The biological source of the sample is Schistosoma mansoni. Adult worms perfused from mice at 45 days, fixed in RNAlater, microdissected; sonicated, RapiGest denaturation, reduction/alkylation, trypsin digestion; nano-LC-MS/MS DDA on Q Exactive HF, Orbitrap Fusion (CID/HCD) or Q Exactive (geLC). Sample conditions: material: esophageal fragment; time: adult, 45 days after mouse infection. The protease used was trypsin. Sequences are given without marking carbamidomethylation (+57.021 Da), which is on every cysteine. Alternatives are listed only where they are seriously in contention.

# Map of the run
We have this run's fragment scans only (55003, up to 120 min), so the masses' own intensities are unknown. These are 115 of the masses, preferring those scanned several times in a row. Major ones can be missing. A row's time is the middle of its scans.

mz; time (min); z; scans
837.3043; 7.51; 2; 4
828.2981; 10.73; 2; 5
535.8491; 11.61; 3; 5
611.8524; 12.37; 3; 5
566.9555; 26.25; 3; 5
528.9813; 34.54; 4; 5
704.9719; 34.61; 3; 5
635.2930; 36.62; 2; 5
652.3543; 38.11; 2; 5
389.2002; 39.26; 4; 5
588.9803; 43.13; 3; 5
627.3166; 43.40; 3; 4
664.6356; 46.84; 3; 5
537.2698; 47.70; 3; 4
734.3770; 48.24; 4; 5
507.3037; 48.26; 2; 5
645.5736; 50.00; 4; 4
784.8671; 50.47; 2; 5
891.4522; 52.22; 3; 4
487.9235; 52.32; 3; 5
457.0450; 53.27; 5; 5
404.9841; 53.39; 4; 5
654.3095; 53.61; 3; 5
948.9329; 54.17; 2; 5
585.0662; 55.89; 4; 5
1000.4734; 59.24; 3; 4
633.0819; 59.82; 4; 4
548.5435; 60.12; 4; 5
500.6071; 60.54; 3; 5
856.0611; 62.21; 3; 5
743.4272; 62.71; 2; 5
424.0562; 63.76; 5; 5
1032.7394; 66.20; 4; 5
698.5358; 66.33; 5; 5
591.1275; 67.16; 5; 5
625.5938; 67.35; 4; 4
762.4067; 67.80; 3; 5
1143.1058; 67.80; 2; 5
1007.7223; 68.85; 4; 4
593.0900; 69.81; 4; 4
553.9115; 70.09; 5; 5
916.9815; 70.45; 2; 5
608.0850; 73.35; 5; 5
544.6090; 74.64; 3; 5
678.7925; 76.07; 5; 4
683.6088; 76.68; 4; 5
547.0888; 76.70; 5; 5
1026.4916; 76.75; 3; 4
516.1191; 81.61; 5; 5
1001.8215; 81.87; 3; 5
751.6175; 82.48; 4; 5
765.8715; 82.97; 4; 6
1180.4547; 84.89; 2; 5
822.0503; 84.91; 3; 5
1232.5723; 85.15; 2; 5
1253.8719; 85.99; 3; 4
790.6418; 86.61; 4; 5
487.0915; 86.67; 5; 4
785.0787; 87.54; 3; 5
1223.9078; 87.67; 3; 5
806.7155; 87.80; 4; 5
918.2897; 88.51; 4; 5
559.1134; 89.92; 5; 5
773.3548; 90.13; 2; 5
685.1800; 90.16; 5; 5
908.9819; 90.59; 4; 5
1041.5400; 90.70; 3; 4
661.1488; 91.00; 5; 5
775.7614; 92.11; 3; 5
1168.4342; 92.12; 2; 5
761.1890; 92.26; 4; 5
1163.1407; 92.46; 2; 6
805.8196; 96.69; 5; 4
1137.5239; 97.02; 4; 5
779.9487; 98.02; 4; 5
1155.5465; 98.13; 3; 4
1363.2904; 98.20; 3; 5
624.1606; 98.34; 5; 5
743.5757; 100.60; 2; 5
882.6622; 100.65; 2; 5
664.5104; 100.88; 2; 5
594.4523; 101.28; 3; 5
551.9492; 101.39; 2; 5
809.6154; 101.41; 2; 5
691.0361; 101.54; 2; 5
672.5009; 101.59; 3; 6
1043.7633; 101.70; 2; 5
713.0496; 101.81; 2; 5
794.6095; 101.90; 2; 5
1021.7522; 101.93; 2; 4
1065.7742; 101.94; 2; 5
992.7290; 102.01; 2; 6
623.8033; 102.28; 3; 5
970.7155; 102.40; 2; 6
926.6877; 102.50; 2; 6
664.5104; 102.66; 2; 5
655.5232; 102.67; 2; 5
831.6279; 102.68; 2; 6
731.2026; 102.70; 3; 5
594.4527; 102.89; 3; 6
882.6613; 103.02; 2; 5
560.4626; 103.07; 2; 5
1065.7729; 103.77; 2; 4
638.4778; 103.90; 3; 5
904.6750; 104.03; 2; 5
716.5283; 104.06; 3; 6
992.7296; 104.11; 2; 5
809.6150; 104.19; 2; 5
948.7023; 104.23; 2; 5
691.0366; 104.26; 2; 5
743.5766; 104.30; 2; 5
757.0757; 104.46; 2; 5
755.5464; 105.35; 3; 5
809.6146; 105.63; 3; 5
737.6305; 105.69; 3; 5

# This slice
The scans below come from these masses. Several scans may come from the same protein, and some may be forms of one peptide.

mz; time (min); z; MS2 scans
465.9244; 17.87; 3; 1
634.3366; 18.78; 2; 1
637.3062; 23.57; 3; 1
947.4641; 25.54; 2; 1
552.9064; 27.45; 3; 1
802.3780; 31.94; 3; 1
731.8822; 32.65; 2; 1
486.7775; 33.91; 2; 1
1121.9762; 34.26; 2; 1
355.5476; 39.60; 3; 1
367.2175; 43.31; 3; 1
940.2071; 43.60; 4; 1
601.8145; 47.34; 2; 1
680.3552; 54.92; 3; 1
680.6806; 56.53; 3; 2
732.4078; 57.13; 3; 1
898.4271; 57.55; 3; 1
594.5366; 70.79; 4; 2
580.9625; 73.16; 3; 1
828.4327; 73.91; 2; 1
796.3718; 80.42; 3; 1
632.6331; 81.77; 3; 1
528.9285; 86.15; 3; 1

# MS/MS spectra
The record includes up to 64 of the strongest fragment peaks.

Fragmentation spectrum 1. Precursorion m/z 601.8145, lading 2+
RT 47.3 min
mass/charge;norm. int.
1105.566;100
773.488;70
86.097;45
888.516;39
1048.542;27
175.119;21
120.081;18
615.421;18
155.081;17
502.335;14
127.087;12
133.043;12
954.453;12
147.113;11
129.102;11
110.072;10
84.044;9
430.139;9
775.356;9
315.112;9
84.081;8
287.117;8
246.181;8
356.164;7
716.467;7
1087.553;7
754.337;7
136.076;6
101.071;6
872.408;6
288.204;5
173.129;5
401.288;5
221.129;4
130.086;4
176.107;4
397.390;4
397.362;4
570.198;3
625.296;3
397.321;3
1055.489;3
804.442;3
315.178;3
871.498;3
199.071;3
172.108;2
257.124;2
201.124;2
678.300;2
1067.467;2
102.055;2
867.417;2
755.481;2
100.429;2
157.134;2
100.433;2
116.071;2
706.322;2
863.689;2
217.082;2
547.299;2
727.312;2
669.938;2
Matches: {"PGCDGTLTLLR": "high, 99%"}
From: protein-synthesizing GTPase (A0A3Q0KJF0)
Explained peaks:
1105.57 → y10
773.49 → y7
86.10 → L/I immonium
888.52 → y8
1048.54 → y9
175.12 → y1
615.42 → y5
155.08 → b2
502.34 → y4
127.09 → a2
133.04 → C(cam) immonium
430.14 → b4
315.11 → b3
287.12 → a3
716.47 → y6
1087.55 → y10-H2O
288.20 → y2
401.29 → y3
570.20 → b6-H2O
755.48 → y7-H2O

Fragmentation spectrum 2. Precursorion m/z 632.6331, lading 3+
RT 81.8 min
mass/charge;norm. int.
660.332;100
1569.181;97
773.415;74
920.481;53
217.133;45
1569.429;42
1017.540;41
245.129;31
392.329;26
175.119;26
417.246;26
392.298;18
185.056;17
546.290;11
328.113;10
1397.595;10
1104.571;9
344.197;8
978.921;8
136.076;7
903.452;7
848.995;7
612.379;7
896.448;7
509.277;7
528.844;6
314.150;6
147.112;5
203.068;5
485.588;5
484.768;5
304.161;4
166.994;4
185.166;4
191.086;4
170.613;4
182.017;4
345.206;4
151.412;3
Matches: {"DDPFVSMSPFLNELER": "high, 99%"}
From: Uncharacterized protein (A0A3Q0KHR9)
Explained peaks:
660.33 → y5
773.42 → y6
920.48 → y7
217.13 → internal PF-CO
1017.54 → y8
245.13 → internal PF
175.12 → y1
417.25 → y3
546.29 → y4
328.11 → b3
1104.57 → y9
344.20 → internal PFV
903.45 → y7-NH3
509.28 → y8(2+)
203.07 → a2
304.16 → y2

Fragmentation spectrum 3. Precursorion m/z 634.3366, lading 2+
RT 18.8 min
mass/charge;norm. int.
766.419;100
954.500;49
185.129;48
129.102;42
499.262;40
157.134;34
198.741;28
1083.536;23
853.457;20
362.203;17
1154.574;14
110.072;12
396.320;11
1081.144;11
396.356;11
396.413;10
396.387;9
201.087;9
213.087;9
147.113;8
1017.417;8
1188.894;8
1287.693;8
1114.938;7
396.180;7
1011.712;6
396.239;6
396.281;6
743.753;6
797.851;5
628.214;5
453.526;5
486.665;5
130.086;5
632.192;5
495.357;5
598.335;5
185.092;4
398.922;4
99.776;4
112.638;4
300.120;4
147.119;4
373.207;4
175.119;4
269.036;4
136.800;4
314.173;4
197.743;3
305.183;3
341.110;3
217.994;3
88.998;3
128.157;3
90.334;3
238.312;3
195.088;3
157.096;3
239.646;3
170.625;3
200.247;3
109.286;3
Matches: {"IAETSPAVHGGTK": "high, 99%"}
From: Tubulin polymerization-promoting protein (A0A3Q0KVG0)
Explained peaks:
766.42 → y8
954.50 → y10
185.13 → b2
129.10 → y1-H2O
499.26 → y5
157.13 → a2
1083.54 → y11
853.46 → y9
362.20 → y4
1154.57 → y12
110.07 → H immonium
201.09 → internal AE
147.11 → y1
130.09 → y1-NH3
598.34 → y6
185.09 → internal SP
314.17 → b3
305.18 → y3
195.09 → internal HG
157.10 → internal SP-CO

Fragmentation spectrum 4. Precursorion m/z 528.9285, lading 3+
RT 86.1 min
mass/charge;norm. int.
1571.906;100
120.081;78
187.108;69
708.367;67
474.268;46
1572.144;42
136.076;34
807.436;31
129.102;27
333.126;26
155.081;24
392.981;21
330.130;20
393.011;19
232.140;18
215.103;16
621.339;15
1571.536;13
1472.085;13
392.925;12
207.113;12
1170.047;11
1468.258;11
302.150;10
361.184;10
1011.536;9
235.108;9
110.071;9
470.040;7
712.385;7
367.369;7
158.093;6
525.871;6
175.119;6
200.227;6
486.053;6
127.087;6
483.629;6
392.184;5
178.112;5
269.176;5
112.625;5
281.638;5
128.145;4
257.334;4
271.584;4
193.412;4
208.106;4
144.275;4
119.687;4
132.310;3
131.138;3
Matches: {"DVDFPGFVSFLEGR": "high, 99%"}
From: Tubulin polymerization-promoting protein (A0A3Q0KVG0)
Explained peaks:
120.08 → F immonium
187.11 → a2
708.37 → y6
474.27 → y4
807.44 → y7
155.08 → internal PG
330.13 → b3
232.14 → y2
215.10 → b2
621.34 → y5
207.11 → internal SF-CO
302.15 → internal FPG
361.18 → y3
1011.54 → y9
235.11 → internal SF
158.09 → y1-NH3
175.12 → y1
127.09 → internal PG-CO

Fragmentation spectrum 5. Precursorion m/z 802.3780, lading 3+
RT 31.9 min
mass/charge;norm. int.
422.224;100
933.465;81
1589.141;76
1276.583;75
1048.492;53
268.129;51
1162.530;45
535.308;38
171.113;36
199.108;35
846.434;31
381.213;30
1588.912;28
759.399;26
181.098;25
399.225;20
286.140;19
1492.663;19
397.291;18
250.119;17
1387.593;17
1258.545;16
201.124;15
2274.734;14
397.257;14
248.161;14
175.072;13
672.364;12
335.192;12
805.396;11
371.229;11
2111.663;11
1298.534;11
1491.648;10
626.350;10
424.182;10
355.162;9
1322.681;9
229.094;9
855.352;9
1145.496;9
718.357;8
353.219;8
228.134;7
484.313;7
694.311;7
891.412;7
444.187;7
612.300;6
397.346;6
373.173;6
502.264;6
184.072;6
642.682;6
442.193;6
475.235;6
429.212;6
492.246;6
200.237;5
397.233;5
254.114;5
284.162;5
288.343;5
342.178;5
Matches: {"SSPTSILNNSQNNDSSSHISSTK": "high, 99%"}
From: Synapse-associated protein, putative (G4M0F8)
Explained peaks:
422.22 → y4
933.47 → y9
1276.58 → y12
1048.49 → y10
268.13 → internal SPT-H2O
1162.53 → y11
535.31 → y5
171.11 → internal PT-CO
199.11 → internal PT
846.43 → y8
759.40 → y7
181.10 → internal PT-H2O
399.23 → internal PTSI
286.14 → internal SPT
201.12 → internal SI
248.16 → y2
175.07 → b2
672.36 → y6
335.19 → y3
626.35 → internal PTSILN
355.16 → b4-H2O
229.09 → internal NN
1145.50 → y11-NH3
228.13 → internal LN
694.31 → y13-NH3(2+)
444.19 → internal NNSQ
373.17 → b4
442.19 → b5-H2O
429.21 → internal LNNS
254.11 → b3-H2O
342.18 → internal LNN

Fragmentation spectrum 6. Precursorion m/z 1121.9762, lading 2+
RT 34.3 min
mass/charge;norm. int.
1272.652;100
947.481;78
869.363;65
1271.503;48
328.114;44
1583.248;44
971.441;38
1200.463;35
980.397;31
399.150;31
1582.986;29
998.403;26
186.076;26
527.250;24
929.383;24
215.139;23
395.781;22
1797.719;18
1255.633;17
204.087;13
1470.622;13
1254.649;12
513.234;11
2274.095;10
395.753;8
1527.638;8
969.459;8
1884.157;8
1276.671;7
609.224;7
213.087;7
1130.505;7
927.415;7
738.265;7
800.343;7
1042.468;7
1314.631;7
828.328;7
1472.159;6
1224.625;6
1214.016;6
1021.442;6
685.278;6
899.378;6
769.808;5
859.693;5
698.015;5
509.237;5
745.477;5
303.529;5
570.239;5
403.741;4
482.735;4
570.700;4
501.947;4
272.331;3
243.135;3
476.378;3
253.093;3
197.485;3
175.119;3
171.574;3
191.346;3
Matches: no reliable match

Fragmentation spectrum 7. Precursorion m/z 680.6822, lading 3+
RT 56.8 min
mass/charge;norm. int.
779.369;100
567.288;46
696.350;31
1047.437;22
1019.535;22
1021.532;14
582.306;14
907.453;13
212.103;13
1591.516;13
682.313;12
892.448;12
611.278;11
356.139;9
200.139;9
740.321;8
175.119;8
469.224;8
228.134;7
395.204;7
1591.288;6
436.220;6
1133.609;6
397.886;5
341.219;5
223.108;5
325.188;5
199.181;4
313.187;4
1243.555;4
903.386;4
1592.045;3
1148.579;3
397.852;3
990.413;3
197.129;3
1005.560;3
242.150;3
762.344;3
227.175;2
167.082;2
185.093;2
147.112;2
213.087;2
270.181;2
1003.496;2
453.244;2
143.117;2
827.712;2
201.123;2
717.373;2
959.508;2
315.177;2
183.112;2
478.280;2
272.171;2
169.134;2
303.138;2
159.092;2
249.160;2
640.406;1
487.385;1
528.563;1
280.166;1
Matches: {"SMHLLNPNLQIPN[+0.9840]GYATR": "high, 99%"}
From: Uncharacterized protein (A0A3Q0KHR9)
Explained peaks:
779.37 → y7
567.29 → y5
696.35 → b6
582.31 → b5
907.45 → b8
212.10 → internal NP
682.31 → y6
892.45 → y8
356.14 → b3
200.14 → internal LN-CO
175.12 → y1
469.22 → b4
228.13 → internal LN
1133.61 → y10
341.22 → internal LLN
325.19 → internal LNP
199.18 → internal LL-CO
1148.58 → b10
242.15 → internal LQ
762.34 → y7-NH3
227.18 → internal LL
185.09 → internal PN[+0.9840]-CO
213.09 → internal PN[+0.9840]
1003.50 → b9-NH3
453.24 → internal PNLQ
478.28 → internal HLLN

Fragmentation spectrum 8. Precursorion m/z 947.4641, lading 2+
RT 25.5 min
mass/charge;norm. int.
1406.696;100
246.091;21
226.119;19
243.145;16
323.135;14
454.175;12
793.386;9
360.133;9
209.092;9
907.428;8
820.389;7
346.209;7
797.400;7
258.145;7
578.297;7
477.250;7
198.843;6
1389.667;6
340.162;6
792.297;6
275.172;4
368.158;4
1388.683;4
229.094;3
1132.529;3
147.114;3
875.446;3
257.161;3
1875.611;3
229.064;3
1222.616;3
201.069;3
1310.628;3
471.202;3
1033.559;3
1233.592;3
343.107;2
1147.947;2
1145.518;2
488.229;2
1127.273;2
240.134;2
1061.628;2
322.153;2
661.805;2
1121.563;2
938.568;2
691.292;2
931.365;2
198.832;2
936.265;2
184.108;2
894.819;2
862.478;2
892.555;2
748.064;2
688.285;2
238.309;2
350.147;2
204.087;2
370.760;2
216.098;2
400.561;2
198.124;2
Matches: {"MNNKPSTTLNSQTMAQK": "high, 99%"}
From: Uncharacterized protein (A0A3Q0KHR9)
Explained peaks:
1406.70 → y13
246.09 → b2
243.15 → internal NK
793.39 → y7
360.13 → b3
907.43 → y8
346.21 → y3
258.15 → y2-NH3
578.30 → y5
477.25 → y4
1389.67 → y13-NH3
275.17 → y2
1388.68 → y13-H2O
229.09 → internal NN
147.11 → y1
257.16 → y2-H2O
229.06 → b2-NH3
1222.62 → y11
471.20 → b4-NH3
343.11 → b3-NH3
488.23 → b4
1121.56 → y10
216.10 → internal SQ

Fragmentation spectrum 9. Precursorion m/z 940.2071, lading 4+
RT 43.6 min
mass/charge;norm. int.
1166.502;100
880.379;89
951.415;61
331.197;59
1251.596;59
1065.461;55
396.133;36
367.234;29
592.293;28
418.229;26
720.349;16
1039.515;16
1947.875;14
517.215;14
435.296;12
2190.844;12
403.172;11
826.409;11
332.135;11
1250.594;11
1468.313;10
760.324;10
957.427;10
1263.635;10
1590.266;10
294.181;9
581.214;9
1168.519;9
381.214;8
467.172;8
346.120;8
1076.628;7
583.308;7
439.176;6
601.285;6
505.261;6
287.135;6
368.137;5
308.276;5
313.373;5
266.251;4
Matches: {"LKPIPQPTTEKSEQLNDLTEDDVTNACQSSSPSK": "fairly high, 90%"}
From: CR032 protein (c19607_g1_i1, A0A146MI62)
Explained peaks:
1166.50 → y11
880.38 → y8
951.42 → y9
331.20 → y3
1065.46 → y10
592.29 → y6
418.23 → y4
720.35 → y7
435.30 → b4-NH3
346.12 → internal NAC
505.26 → y5
287.14 → internal TNA

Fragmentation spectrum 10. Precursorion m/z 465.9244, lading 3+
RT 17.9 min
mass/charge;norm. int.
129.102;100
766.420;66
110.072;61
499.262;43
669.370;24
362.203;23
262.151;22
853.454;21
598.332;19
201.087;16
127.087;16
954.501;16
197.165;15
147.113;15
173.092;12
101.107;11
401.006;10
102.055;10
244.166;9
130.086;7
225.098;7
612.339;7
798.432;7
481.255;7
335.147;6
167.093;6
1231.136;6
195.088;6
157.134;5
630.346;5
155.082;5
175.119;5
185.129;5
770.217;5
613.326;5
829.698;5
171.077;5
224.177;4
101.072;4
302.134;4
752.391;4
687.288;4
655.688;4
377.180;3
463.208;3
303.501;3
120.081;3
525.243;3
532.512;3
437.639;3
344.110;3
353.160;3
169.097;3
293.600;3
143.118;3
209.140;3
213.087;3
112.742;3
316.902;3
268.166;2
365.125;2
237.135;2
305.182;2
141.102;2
Compared with scan 3, this peptide measures about 128.09 Da heavier. Recurring here: scan 3's y1, y3, y4, y5, y6, y8, y9 and y10.
Matches: {"KIAETSPAVHGGTK": "high, 99%"}
From: Tubulin polymerization-promoting protein (A0A3Q0KVG0)
Explained peaks:
129.10 → y1-H2O
766.42 → y8
110.07 → H immonium
499.26 → y5
669.37 → y7
362.20 → y4
853.45 → y9
598.33 → y6
201.09 → internal AE
954.50 → y10
147.11 → y1
173.09 → y4-NH3(2+)
101.11 → a1
102.06 → E immonium
130.09 → y1-NH3
612.34 → b6-H2O
798.43 → b8
481.26 → y5-H2O
167.09 → internal HG-CO
195.09 → internal HG
157.13 → internal IA-CO
630.35 → b6
185.13 → internal IA
224.18 → b2-H2O
302.13 → internal AET
353.16 → internal HGGT
169.10 → internal PA
209.14 → internal VH-CO
268.17 → internal PAV
237.14 → internal VH
305.18 → y3
141.10 → internal PA-CO

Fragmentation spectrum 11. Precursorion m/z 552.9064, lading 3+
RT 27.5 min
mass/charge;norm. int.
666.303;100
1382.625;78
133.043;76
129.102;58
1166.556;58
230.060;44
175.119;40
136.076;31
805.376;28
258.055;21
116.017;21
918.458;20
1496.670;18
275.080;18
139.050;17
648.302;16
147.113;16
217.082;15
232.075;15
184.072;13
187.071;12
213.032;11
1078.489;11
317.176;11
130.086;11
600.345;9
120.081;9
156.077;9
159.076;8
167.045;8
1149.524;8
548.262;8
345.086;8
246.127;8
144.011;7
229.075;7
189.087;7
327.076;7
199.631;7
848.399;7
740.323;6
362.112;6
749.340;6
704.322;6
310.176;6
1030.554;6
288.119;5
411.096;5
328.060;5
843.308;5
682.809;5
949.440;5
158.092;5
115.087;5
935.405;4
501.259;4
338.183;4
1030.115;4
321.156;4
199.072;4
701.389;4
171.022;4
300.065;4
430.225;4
Matches: {"CNSEACIRPACYR": "high, 99%"}
From: protein-synthesizing GTPase (A0A3Q0KJF0)
Explained peaks:
666.30 → y5
1382.63 → y11
133.04 → a1
1166.56 → y9
175.12 → y1
136.08 → Y immonium
805.38 → y6-NH3
258.06 → b2-NH3
918.46 → y7-NH3
1496.67 → y12
275.08 → b2
648.30 → y10(2+)
217.08 → internal SE
232.08 → internal AC
1078.49 → y8-NH3
1149.52 → y9-NH3
548.26 → y8(2+)
345.09 → b3-NH3
189.09 → internal SE-CO
740.32 → y12-NH3(2+)
362.11 → b3
288.12 → internal SEA
682.81 → y11-H2O(2+)
158.09 → y1-NH3
501.26 → internal ACIR
338.18 → y2
321.16 → y2-NH3
199.07 → internal SE-H2O
430.23 → internal CIR

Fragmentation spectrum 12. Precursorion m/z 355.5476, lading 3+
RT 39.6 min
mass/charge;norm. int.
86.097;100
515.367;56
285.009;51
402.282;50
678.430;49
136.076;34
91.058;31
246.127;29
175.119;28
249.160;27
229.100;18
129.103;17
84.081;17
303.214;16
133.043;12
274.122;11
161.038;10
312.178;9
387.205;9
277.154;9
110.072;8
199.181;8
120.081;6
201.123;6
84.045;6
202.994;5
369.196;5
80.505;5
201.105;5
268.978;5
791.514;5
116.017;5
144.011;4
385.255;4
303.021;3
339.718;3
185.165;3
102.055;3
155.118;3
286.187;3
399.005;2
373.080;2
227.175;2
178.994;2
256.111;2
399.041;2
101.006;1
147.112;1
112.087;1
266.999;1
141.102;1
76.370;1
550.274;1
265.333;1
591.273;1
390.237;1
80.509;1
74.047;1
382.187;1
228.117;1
Matches: {"CILYIVKR": "high, 99%"}
From: Uncharacterized protein (A0A3Q0KHR9)
Explained peaks:
86.10 → L/I immonium
515.37 → y4
402.28 → y3
678.43 → y5
136.08 → Y immonium
246.13 → a2
175.12 → y1
249.16 → internal LY-CO
84.08 → K-NH3 immonium
303.21 → y2
133.04 → a1
274.12 → b2
387.21 → b3
277.15 → internal LY
199.18 → internal IL-CO
369.20 → b3-H2O
791.51 → y6
385.26 → y3-NH3
339.72 → y5(2+)
286.19 → y2-NH3
227.18 → internal IL
256.11 → b2-H2O
112.09 → R-NH3 immonium
550.27 → b4
390.24 → internal ILY

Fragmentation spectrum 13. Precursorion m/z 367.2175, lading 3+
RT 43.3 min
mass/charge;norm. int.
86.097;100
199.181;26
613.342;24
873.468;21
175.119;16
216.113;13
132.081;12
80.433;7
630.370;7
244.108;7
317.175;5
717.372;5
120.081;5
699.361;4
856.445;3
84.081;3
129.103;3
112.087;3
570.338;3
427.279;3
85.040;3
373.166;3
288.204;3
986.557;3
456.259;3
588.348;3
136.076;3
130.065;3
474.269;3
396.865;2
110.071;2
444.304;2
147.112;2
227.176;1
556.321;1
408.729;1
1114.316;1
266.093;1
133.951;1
Matches: {"LIGWGEIRR": "high, 99%"}
From: protein-synthesizing GTPase (A0A3Q0KJF0)
Explained peaks:
86.10 → L/I immonium
199.18 → a2
613.34 → y5-NH3
873.47 → y7
175.12 → y1
216.11 → internal GW-CO
630.37 → y5
244.11 → internal GW
856.45 → y7-NH3
112.09 → R-NH3 immonium
427.28 → y3-NH3
986.56 → y8
456.26 → internal GEIR
444.30 → y3
227.18 → b2
556.32 → y4-NH3
408.73 → y6(2+)

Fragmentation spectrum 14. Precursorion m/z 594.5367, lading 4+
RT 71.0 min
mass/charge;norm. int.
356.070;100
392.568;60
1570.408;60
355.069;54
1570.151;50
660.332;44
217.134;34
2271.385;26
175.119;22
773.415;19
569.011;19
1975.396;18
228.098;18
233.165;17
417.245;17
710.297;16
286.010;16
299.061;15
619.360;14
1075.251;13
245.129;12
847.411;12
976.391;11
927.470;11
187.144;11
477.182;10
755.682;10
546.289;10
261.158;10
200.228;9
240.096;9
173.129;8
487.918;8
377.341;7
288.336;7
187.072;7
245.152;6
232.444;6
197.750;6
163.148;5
Relative to scan 2, this peptide measures about 479.24 Da heavier. The peaks in common include that scan's y1, y3, y4, y5 and y6.
Matches: {"WHRDDPFVSMSPFLNELER": "fairly high, 90%"}
From: Uncharacterized protein (A0A3Q0KHR9)
Explained peaks:
660.33 → y5
175.12 → y1
773.42 → y6
417.25 → y3
710.30 → b5
546.29 → y4

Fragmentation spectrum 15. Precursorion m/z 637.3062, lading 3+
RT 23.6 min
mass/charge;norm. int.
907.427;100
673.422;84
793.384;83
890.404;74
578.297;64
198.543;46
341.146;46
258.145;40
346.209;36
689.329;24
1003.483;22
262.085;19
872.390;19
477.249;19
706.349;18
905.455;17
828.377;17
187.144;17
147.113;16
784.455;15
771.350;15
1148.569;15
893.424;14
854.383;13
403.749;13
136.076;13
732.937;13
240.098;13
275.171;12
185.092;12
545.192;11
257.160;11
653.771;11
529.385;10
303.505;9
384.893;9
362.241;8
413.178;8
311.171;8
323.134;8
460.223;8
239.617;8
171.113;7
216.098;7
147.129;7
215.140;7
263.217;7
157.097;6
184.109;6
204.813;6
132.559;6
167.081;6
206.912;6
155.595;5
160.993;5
Against scan 8, the neutral mass is about 15.98 Da heavier. Shared peaks include that scan's y1, y2, y3, y4, y5, y7 and y8.
Matches: {"M[+15.9949]NNKPSTTLNSQTMAQK": "high, 99%"}
From: Uncharacterized protein (A0A3Q0KHR9)
Explained peaks:
907.43 → y8
793.38 → y7
890.40 → b8
578.30 → y5
258.15 → y2-NH3
346.21 → y3
689.33 → y6-NH3
1003.48 → b9
262.09 → b2
872.39 → b8-H2O
477.25 → y4
706.35 → y6
187.14 → internal TL-CO
147.11 → y1
771.35 → b7-H2O
275.17 → y2
185.09 → internal PS
257.16 → y2-H2O
460.22 → y4-NH3
216.10 → internal SQ
215.14 → internal TL
157.10 → internal PS-CO
167.08 → internal PS-H2O

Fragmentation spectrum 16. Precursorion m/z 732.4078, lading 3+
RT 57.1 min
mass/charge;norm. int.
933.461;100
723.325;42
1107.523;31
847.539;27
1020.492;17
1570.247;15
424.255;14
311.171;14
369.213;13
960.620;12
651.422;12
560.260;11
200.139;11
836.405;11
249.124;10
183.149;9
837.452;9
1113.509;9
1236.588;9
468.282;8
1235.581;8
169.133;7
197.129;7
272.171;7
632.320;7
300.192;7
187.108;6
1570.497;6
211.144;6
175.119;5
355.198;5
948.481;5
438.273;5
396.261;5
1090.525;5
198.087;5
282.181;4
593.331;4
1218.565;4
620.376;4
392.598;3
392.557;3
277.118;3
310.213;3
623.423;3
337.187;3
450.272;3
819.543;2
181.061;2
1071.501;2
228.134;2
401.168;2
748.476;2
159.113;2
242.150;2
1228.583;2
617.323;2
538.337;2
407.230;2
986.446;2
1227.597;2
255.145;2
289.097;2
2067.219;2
Matches: {"KVPVNLPVLQSSPLYCQPR": "high, 99%"}
From: CUE domain-containing protein (G4VPA5)
Explained peaks:
933.46 → y7
723.33 → y5
1107.52 → y9
847.54 → b8
1020.49 → y8
424.26 → internal PVNL
311.17 → internal PVN
960.62 → b9
651.42 → b6
560.26 → y4
200.14 → internal NL-CO
836.41 → y6
1236.59 → y10 isotope
1235.58 → y10
169.13 → internal VP-CO
197.13 → internal VP
272.17 → y2
211.14 → b2-NH3
175.12 → y1
438.27 → internal PVLQ
1218.57 → y10-NH3
620.38 → internal PVNLPV
310.21 → internal LPV
623.42 → a6
819.54 → a8
228.13 → internal NL
748.48 → b7
242.15 → internal LQ
538.34 → b5
255.15 → y2-NH3
289.10 → internal CQ

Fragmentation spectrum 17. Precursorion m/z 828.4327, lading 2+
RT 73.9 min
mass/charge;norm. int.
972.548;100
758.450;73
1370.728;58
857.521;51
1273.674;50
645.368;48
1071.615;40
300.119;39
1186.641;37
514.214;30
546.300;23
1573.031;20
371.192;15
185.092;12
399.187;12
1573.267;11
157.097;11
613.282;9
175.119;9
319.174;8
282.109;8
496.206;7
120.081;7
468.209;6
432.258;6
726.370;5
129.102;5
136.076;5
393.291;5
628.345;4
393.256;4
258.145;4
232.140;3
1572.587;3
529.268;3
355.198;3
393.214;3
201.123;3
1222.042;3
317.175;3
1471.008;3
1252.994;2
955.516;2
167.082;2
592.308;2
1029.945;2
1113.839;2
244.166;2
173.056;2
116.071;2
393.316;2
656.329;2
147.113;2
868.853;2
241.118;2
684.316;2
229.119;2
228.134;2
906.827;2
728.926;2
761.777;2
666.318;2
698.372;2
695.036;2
Matches: {"N[+0.9840]GLPSDVDVIVNLSGR": "fairly high, 95%"}
From: Sugar nucleotide epimerase related (A0A3Q0KDE7)
Explained peaks:
972.55 → y9
758.45 → y7
1370.73 → y13
857.52 → y8
1273.67 → y12
645.37 → y6
1071.62 → y10
300.12 → internal PSD
1186.64 → y11
514.21 → internal PSDVD
546.30 → y5
185.09 → internal PS
399.19 → internal PSDV
157.10 → internal PS-CO
613.28 → internal PSDVDV
175.12 → y1
319.17 → y3
282.11 → internal PSD-H2O
432.26 → y4
628.35 → y6-NH3
258.15 → a3
232.14 → y2
529.27 → y5-NH3
355.20 → internal GLPS
201.12 → internal LS
955.52 → y9-NH3
167.08 → internal PS-H2O
173.06 → b2
656.33 → a7
684.32 → b7
228.13 → internal NL

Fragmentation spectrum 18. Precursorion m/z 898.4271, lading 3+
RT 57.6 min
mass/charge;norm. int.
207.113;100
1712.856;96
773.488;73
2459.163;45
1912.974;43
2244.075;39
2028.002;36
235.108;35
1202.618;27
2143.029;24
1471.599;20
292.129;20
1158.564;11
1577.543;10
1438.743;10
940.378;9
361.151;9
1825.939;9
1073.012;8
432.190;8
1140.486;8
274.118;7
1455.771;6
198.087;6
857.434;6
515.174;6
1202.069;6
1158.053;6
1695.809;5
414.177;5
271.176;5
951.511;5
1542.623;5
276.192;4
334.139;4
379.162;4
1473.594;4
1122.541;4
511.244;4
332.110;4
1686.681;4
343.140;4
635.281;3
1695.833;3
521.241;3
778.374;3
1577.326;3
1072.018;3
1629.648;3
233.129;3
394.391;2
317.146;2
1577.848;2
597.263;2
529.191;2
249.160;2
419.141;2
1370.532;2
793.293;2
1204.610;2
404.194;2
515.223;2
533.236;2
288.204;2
Matches: {"SFGSATDDSLPCPRPGCDGTLTLLR": "high, 99%"}
From: protein-synthesizing GTPase (A0A3Q0KJF0)
Explained peaks:
207.11 → a2
1712.86 → y15
773.49 → y7
2459.16 → y23
1912.97 → y17
2244.08 → y20
2028.00 → y18
235.11 → b2
1202.62 → y11
2143.03 → y19
292.13 → b3
1158.56 → y21(2+) isotope
1438.74 → y13-NH3
361.15 → b4-H2O
1825.94 → y16
432.19 → b5-H2O
274.12 → b3-H2O
1455.77 → y13
1158.05 → y21(2+)
271.18 → y2-NH3
379.16 → b4
1122.54 → y20(2+)
511.24 → internal PCPR
332.11 → internal TDD
1695.83 → y15-NH3
1072.02 → y19(2+)
317.15 → internal GSAT
419.14 → internal TDDS
533.24 → b6-H2O
288.20 → y2

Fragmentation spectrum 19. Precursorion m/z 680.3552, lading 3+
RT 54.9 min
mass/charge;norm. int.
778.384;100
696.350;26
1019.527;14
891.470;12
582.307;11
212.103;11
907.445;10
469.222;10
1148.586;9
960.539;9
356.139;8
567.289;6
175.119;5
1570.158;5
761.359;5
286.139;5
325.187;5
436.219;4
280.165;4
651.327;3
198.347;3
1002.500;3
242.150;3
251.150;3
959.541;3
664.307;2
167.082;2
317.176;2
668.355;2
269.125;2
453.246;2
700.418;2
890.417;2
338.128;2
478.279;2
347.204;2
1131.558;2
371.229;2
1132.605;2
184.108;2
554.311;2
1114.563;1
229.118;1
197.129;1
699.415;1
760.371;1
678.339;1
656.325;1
Compared with scan 7, the neutral mass is about 0.98 Da lighter. Recurring here: that scan's b3, b4, b5, b6, b8, b10, y1 and y5. Moved by the same mass: scan 7's y7 to 778.38, y8 to 891.47, y10 to 1132.61.
Matches: {"SMHLLNPNLQIPNGYATR": "high, 99%"}
From: Uncharacterized protein (A0A3Q0KHR9)
Explained peaks:
778.38 → y7
696.35 → b6
1019.53 → y9
891.47 → y8
582.31 → b5
212.10 → internal NP
907.45 → b8
469.22 → b4
1148.59 → b10
356.14 → b3
567.29 → y5
175.12 → y1
761.36 → y7-NH3
325.19 → internal LNP
242.15 → internal LQ
251.15 → internal HL
664.31 → y6-NH3
668.36 → a6
269.13 → internal PNG
453.25 → internal PNLQ
890.42 → b8-NH3
338.13 → b3-H2O
478.28 → internal HLLN
347.20 → y3
1131.56 → b10-NH3
1132.61 → y10
184.11 → internal NP-CO
554.31 → a5
760.37 → y7-H2O
678.34 → b6-H2O

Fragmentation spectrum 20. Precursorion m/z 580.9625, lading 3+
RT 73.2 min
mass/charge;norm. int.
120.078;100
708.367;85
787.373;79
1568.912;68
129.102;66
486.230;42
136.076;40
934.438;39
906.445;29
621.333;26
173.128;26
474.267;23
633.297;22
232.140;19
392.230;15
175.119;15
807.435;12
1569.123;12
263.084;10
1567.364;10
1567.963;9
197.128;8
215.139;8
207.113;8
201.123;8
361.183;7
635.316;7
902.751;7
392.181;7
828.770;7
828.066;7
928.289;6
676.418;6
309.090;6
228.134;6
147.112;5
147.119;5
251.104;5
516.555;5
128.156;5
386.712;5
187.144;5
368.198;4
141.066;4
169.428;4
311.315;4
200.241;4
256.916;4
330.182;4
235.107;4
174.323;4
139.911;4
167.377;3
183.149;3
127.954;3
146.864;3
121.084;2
Relative to scan 4, this peptide measures about 156.10 Da heavier. Recurring here: scan 4's y1, y2, y3, y4, y5, y6 and y7. Moved by the same mass: scan 4's b3 to 486.23 (b4 here).
Matches: {"RDVDFPGFVSFLEGR": "high, 99%"}
From: Tubulin polymerization-promoting protein (A0A3Q0KVG0)
Explained peaks:
120.08 → F immonium
708.37 → y6
787.37 → b7
486.23 → b4
934.44 → b8
906.45 → a8
621.33 → y5
474.27 → y4
633.30 → b5
232.14 → y2
175.12 → y1
807.44 → y7
361.18 → y3
635.32 → internal PGFVSF
235.11 → b4-NH3(2+)

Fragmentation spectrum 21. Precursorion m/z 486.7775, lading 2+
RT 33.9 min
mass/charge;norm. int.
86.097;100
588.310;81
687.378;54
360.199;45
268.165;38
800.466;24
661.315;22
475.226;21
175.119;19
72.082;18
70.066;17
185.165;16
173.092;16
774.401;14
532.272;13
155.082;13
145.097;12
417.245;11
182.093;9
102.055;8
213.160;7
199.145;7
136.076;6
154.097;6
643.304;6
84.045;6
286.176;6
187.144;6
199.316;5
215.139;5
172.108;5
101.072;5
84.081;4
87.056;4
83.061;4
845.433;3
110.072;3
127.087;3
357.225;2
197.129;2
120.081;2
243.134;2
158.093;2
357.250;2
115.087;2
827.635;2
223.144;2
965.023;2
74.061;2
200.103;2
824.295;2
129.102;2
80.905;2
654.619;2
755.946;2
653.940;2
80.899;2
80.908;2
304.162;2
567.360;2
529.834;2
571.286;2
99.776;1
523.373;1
Matches: {"ATLVLDGQR": "high, 99%"}
From: Sugar nucleotide epimerase related (A0A3Q0KDE7)
Explained peaks:
86.10 → L/I immonium
588.31 → y5
687.38 → y6
360.20 → y3
268.17 → b3-H2O
800.47 → y7
475.23 → y4
175.12 → y1
72.08 → V immonium
185.17 → internal LV-CO
173.09 → b2
155.08 → b2-H2O
145.10 → a2
213.16 → internal LV
84.05 → Q-NH3 immonium
286.18 → b3
187.14 → internal TL-CO
215.14 → internal TL
101.07 → Q immonium
197.13 → internal TL-H2O
158.09 → y1-NH3
74.06 → T immonium
571.29 → y5-NH3
Likely co-fragmented peptide: QALEDLER, charge 2, m/z 487.25; its peaks: b2 200.10, y2 304.16, y3 417.25, y4 532.27, y5 661.32, y6 774.40, y7 845.43

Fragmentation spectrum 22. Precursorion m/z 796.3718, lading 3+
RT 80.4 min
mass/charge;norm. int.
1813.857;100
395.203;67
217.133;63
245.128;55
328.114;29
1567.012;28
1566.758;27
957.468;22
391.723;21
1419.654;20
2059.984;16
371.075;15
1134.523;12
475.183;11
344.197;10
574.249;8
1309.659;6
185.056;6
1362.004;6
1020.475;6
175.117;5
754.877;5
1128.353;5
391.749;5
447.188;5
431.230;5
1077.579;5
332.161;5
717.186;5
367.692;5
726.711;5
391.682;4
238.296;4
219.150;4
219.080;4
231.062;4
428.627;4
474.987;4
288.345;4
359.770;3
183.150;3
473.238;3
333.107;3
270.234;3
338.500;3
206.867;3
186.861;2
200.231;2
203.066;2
Compared with scan 2, this peptide measures about 491.22 Da heavier. Shared peaks include scan 2's b3 and y1. Moved by the same mass, divided by the ion's charge: that scan's y8(2+) to 754.88 (y12(2+) here).
Matches: {"DDPFVSMSPFLNELERDYGR": "fairly high, 90%"}
From: Uncharacterized protein (A0A3Q0KHR9)
Explained peaks:
1813.86 → y15
395.20 → y3
217.13 → internal PF-CO
245.13 → internal PF
328.11 → b3
2059.98 → y17
1134.52 → y9-NH3
475.18 → b4
344.20 → internal PFV
574.25 → b5
1020.48 → y8-NH3
175.12 → y1
754.88 → y12(2+)
447.19 → a4
431.23 → internal PFVS
332.16 → internal SPF
219.08 → internal SM
231.06 → b2
203.07 → a2

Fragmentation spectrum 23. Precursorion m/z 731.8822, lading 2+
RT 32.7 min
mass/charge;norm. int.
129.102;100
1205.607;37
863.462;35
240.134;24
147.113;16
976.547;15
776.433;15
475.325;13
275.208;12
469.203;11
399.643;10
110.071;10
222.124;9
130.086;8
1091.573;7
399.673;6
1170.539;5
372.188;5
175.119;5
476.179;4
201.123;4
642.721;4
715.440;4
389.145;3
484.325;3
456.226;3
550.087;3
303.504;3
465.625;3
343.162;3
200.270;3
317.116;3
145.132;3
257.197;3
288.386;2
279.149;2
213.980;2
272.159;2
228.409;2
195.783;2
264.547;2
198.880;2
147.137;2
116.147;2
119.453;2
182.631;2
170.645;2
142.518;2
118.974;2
Matches: {"EKNDLSWDSIKK": "high, 99%"}
From: Sugar nucleotide epimerase related (A0A3Q0KDE7)
Explained peaks:
129.10 → y1-H2O
1205.61 → y10
863.46 → y7
240.13 → b2-H2O
147.11 → y1
976.55 → y8
776.43 → y6
475.33 → y4
275.21 → y2
469.20 → b4-H2O
130.09 → y1-NH3
1091.57 → y9
1170.54 → b10-H2O
372.19 → b3
476.18 → internal SWDS
201.12 → internal LS
389.15 → internal SWD
343.16 → internal NDL
257.20 → y2-H2O

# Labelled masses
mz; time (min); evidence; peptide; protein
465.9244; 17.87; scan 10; KIAETSPAVHGGTK; Tubulin polymerization-promoting protein (A0A3Q0KVG0)
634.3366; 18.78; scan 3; IAETSPAVHGGTK; Tubulin polymerization-promoting protein (A0A3Q0KVG0)
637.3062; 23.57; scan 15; M[+15.9949]NNKPSTTLNSQTMAQK; Uncharacterized protein (A0A3Q0KHR9)
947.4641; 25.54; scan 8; MNNKPSTTLNSQTMAQK; Uncharacterized protein (A0A3Q0KHR9)
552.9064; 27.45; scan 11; CNSEACIRPACYR; protein-synthesizing GTPase (A0A3Q0KJF0)
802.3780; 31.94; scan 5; SSPTSILNNSQNNDSSSHISSTK; Synapse-associated protein, putative (G4M0F8)
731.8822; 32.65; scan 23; EKNDLSWDSIKK; Sugar nucleotide epimerase related (A0A3Q0KDE7)
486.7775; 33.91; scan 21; ATLVLDGQR; Sugar nucleotide epimerase related (A0A3Q0KDE7)
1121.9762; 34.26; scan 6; unassigned; -
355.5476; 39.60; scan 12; CILYIVKR; Uncharacterized protein (A0A3Q0KHR9)
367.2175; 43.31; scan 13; LIGWGEIRR; protein-synthesizing GTPase (A0A3Q0KJF0)
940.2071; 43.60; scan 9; LKPIPQPTTEKSEQLNDLTEDDVTNACQSSSPSK; CR032 protein (A0A146MI62)
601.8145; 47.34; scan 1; PGCDGTLTLLR; protein-synthesizing GTPase (A0A3Q0KJF0)
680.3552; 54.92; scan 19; SMHLLNPNLQIPNGYATR; Uncharacterized protein (A0A3Q0KHR9)
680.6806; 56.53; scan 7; SMHLLNPNLQIPN[+0.9840]GYATR; Uncharacterized protein (A0A3Q0KHR9)
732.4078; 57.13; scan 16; KVPVNLPVLQSSPLYCQPR; CUE domain-containing protein (G4VPA5)
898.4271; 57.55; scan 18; SFGSATDDSLPCPRPGCDGTLTLLR; protein-synthesizing GTPase (A0A3Q0KJF0)
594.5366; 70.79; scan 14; WHRDDPFVSMSPFLNELER; Uncharacterized protein (A0A3Q0KHR9)
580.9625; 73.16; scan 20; RDVDFPGFVSFLEGR; Tubulin polymerization-promoting protein (A0A3Q0KVG0)
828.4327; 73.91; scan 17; N[+0.9840]GLPSDVDVIVNLSGR; Sugar nucleotide epimerase related (A0A3Q0KDE7)
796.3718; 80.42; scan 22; DDPFVSMSPFLNELERDYGR; Uncharacterized protein (A0A3Q0KHR9)
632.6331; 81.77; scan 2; DDPFVSMSPFLNELER; Uncharacterized protein (A0A3Q0KHR9)
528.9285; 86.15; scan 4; DVDFPGFVSFLEGR; Tubulin polymerization-promoting protein (A0A3Q0KVG0)

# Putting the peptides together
- Scans 1, 11, 13 and 18: 4 peptides of protein-synthesizing GTPase (A0A3Q0KJF0). These scans cover residues 83-120 and 446-454 of its 462 residues.
- Scans 2, 7, 8, 12, 14, 15, 19 and 22: 6 peptides of Uncharacterized protein (A0A3Q0KHR9). These scans cover residues 31-65 and 99-129 of its 180 residues.
- Scans 3, 4, 10 and 20: 4 peptides of Tubulin polymerization-promoting protein (A0A3Q0KVG0). These scans cover residues 61-75 and 98-111 of its 165 residues.
- Scans 17, 21 and 23: 3 peptides of Sugar nucleotide epimerase related (A0A3Q0KDE7). These scans cover residues 36-63 and 270-278 of its 310 residues.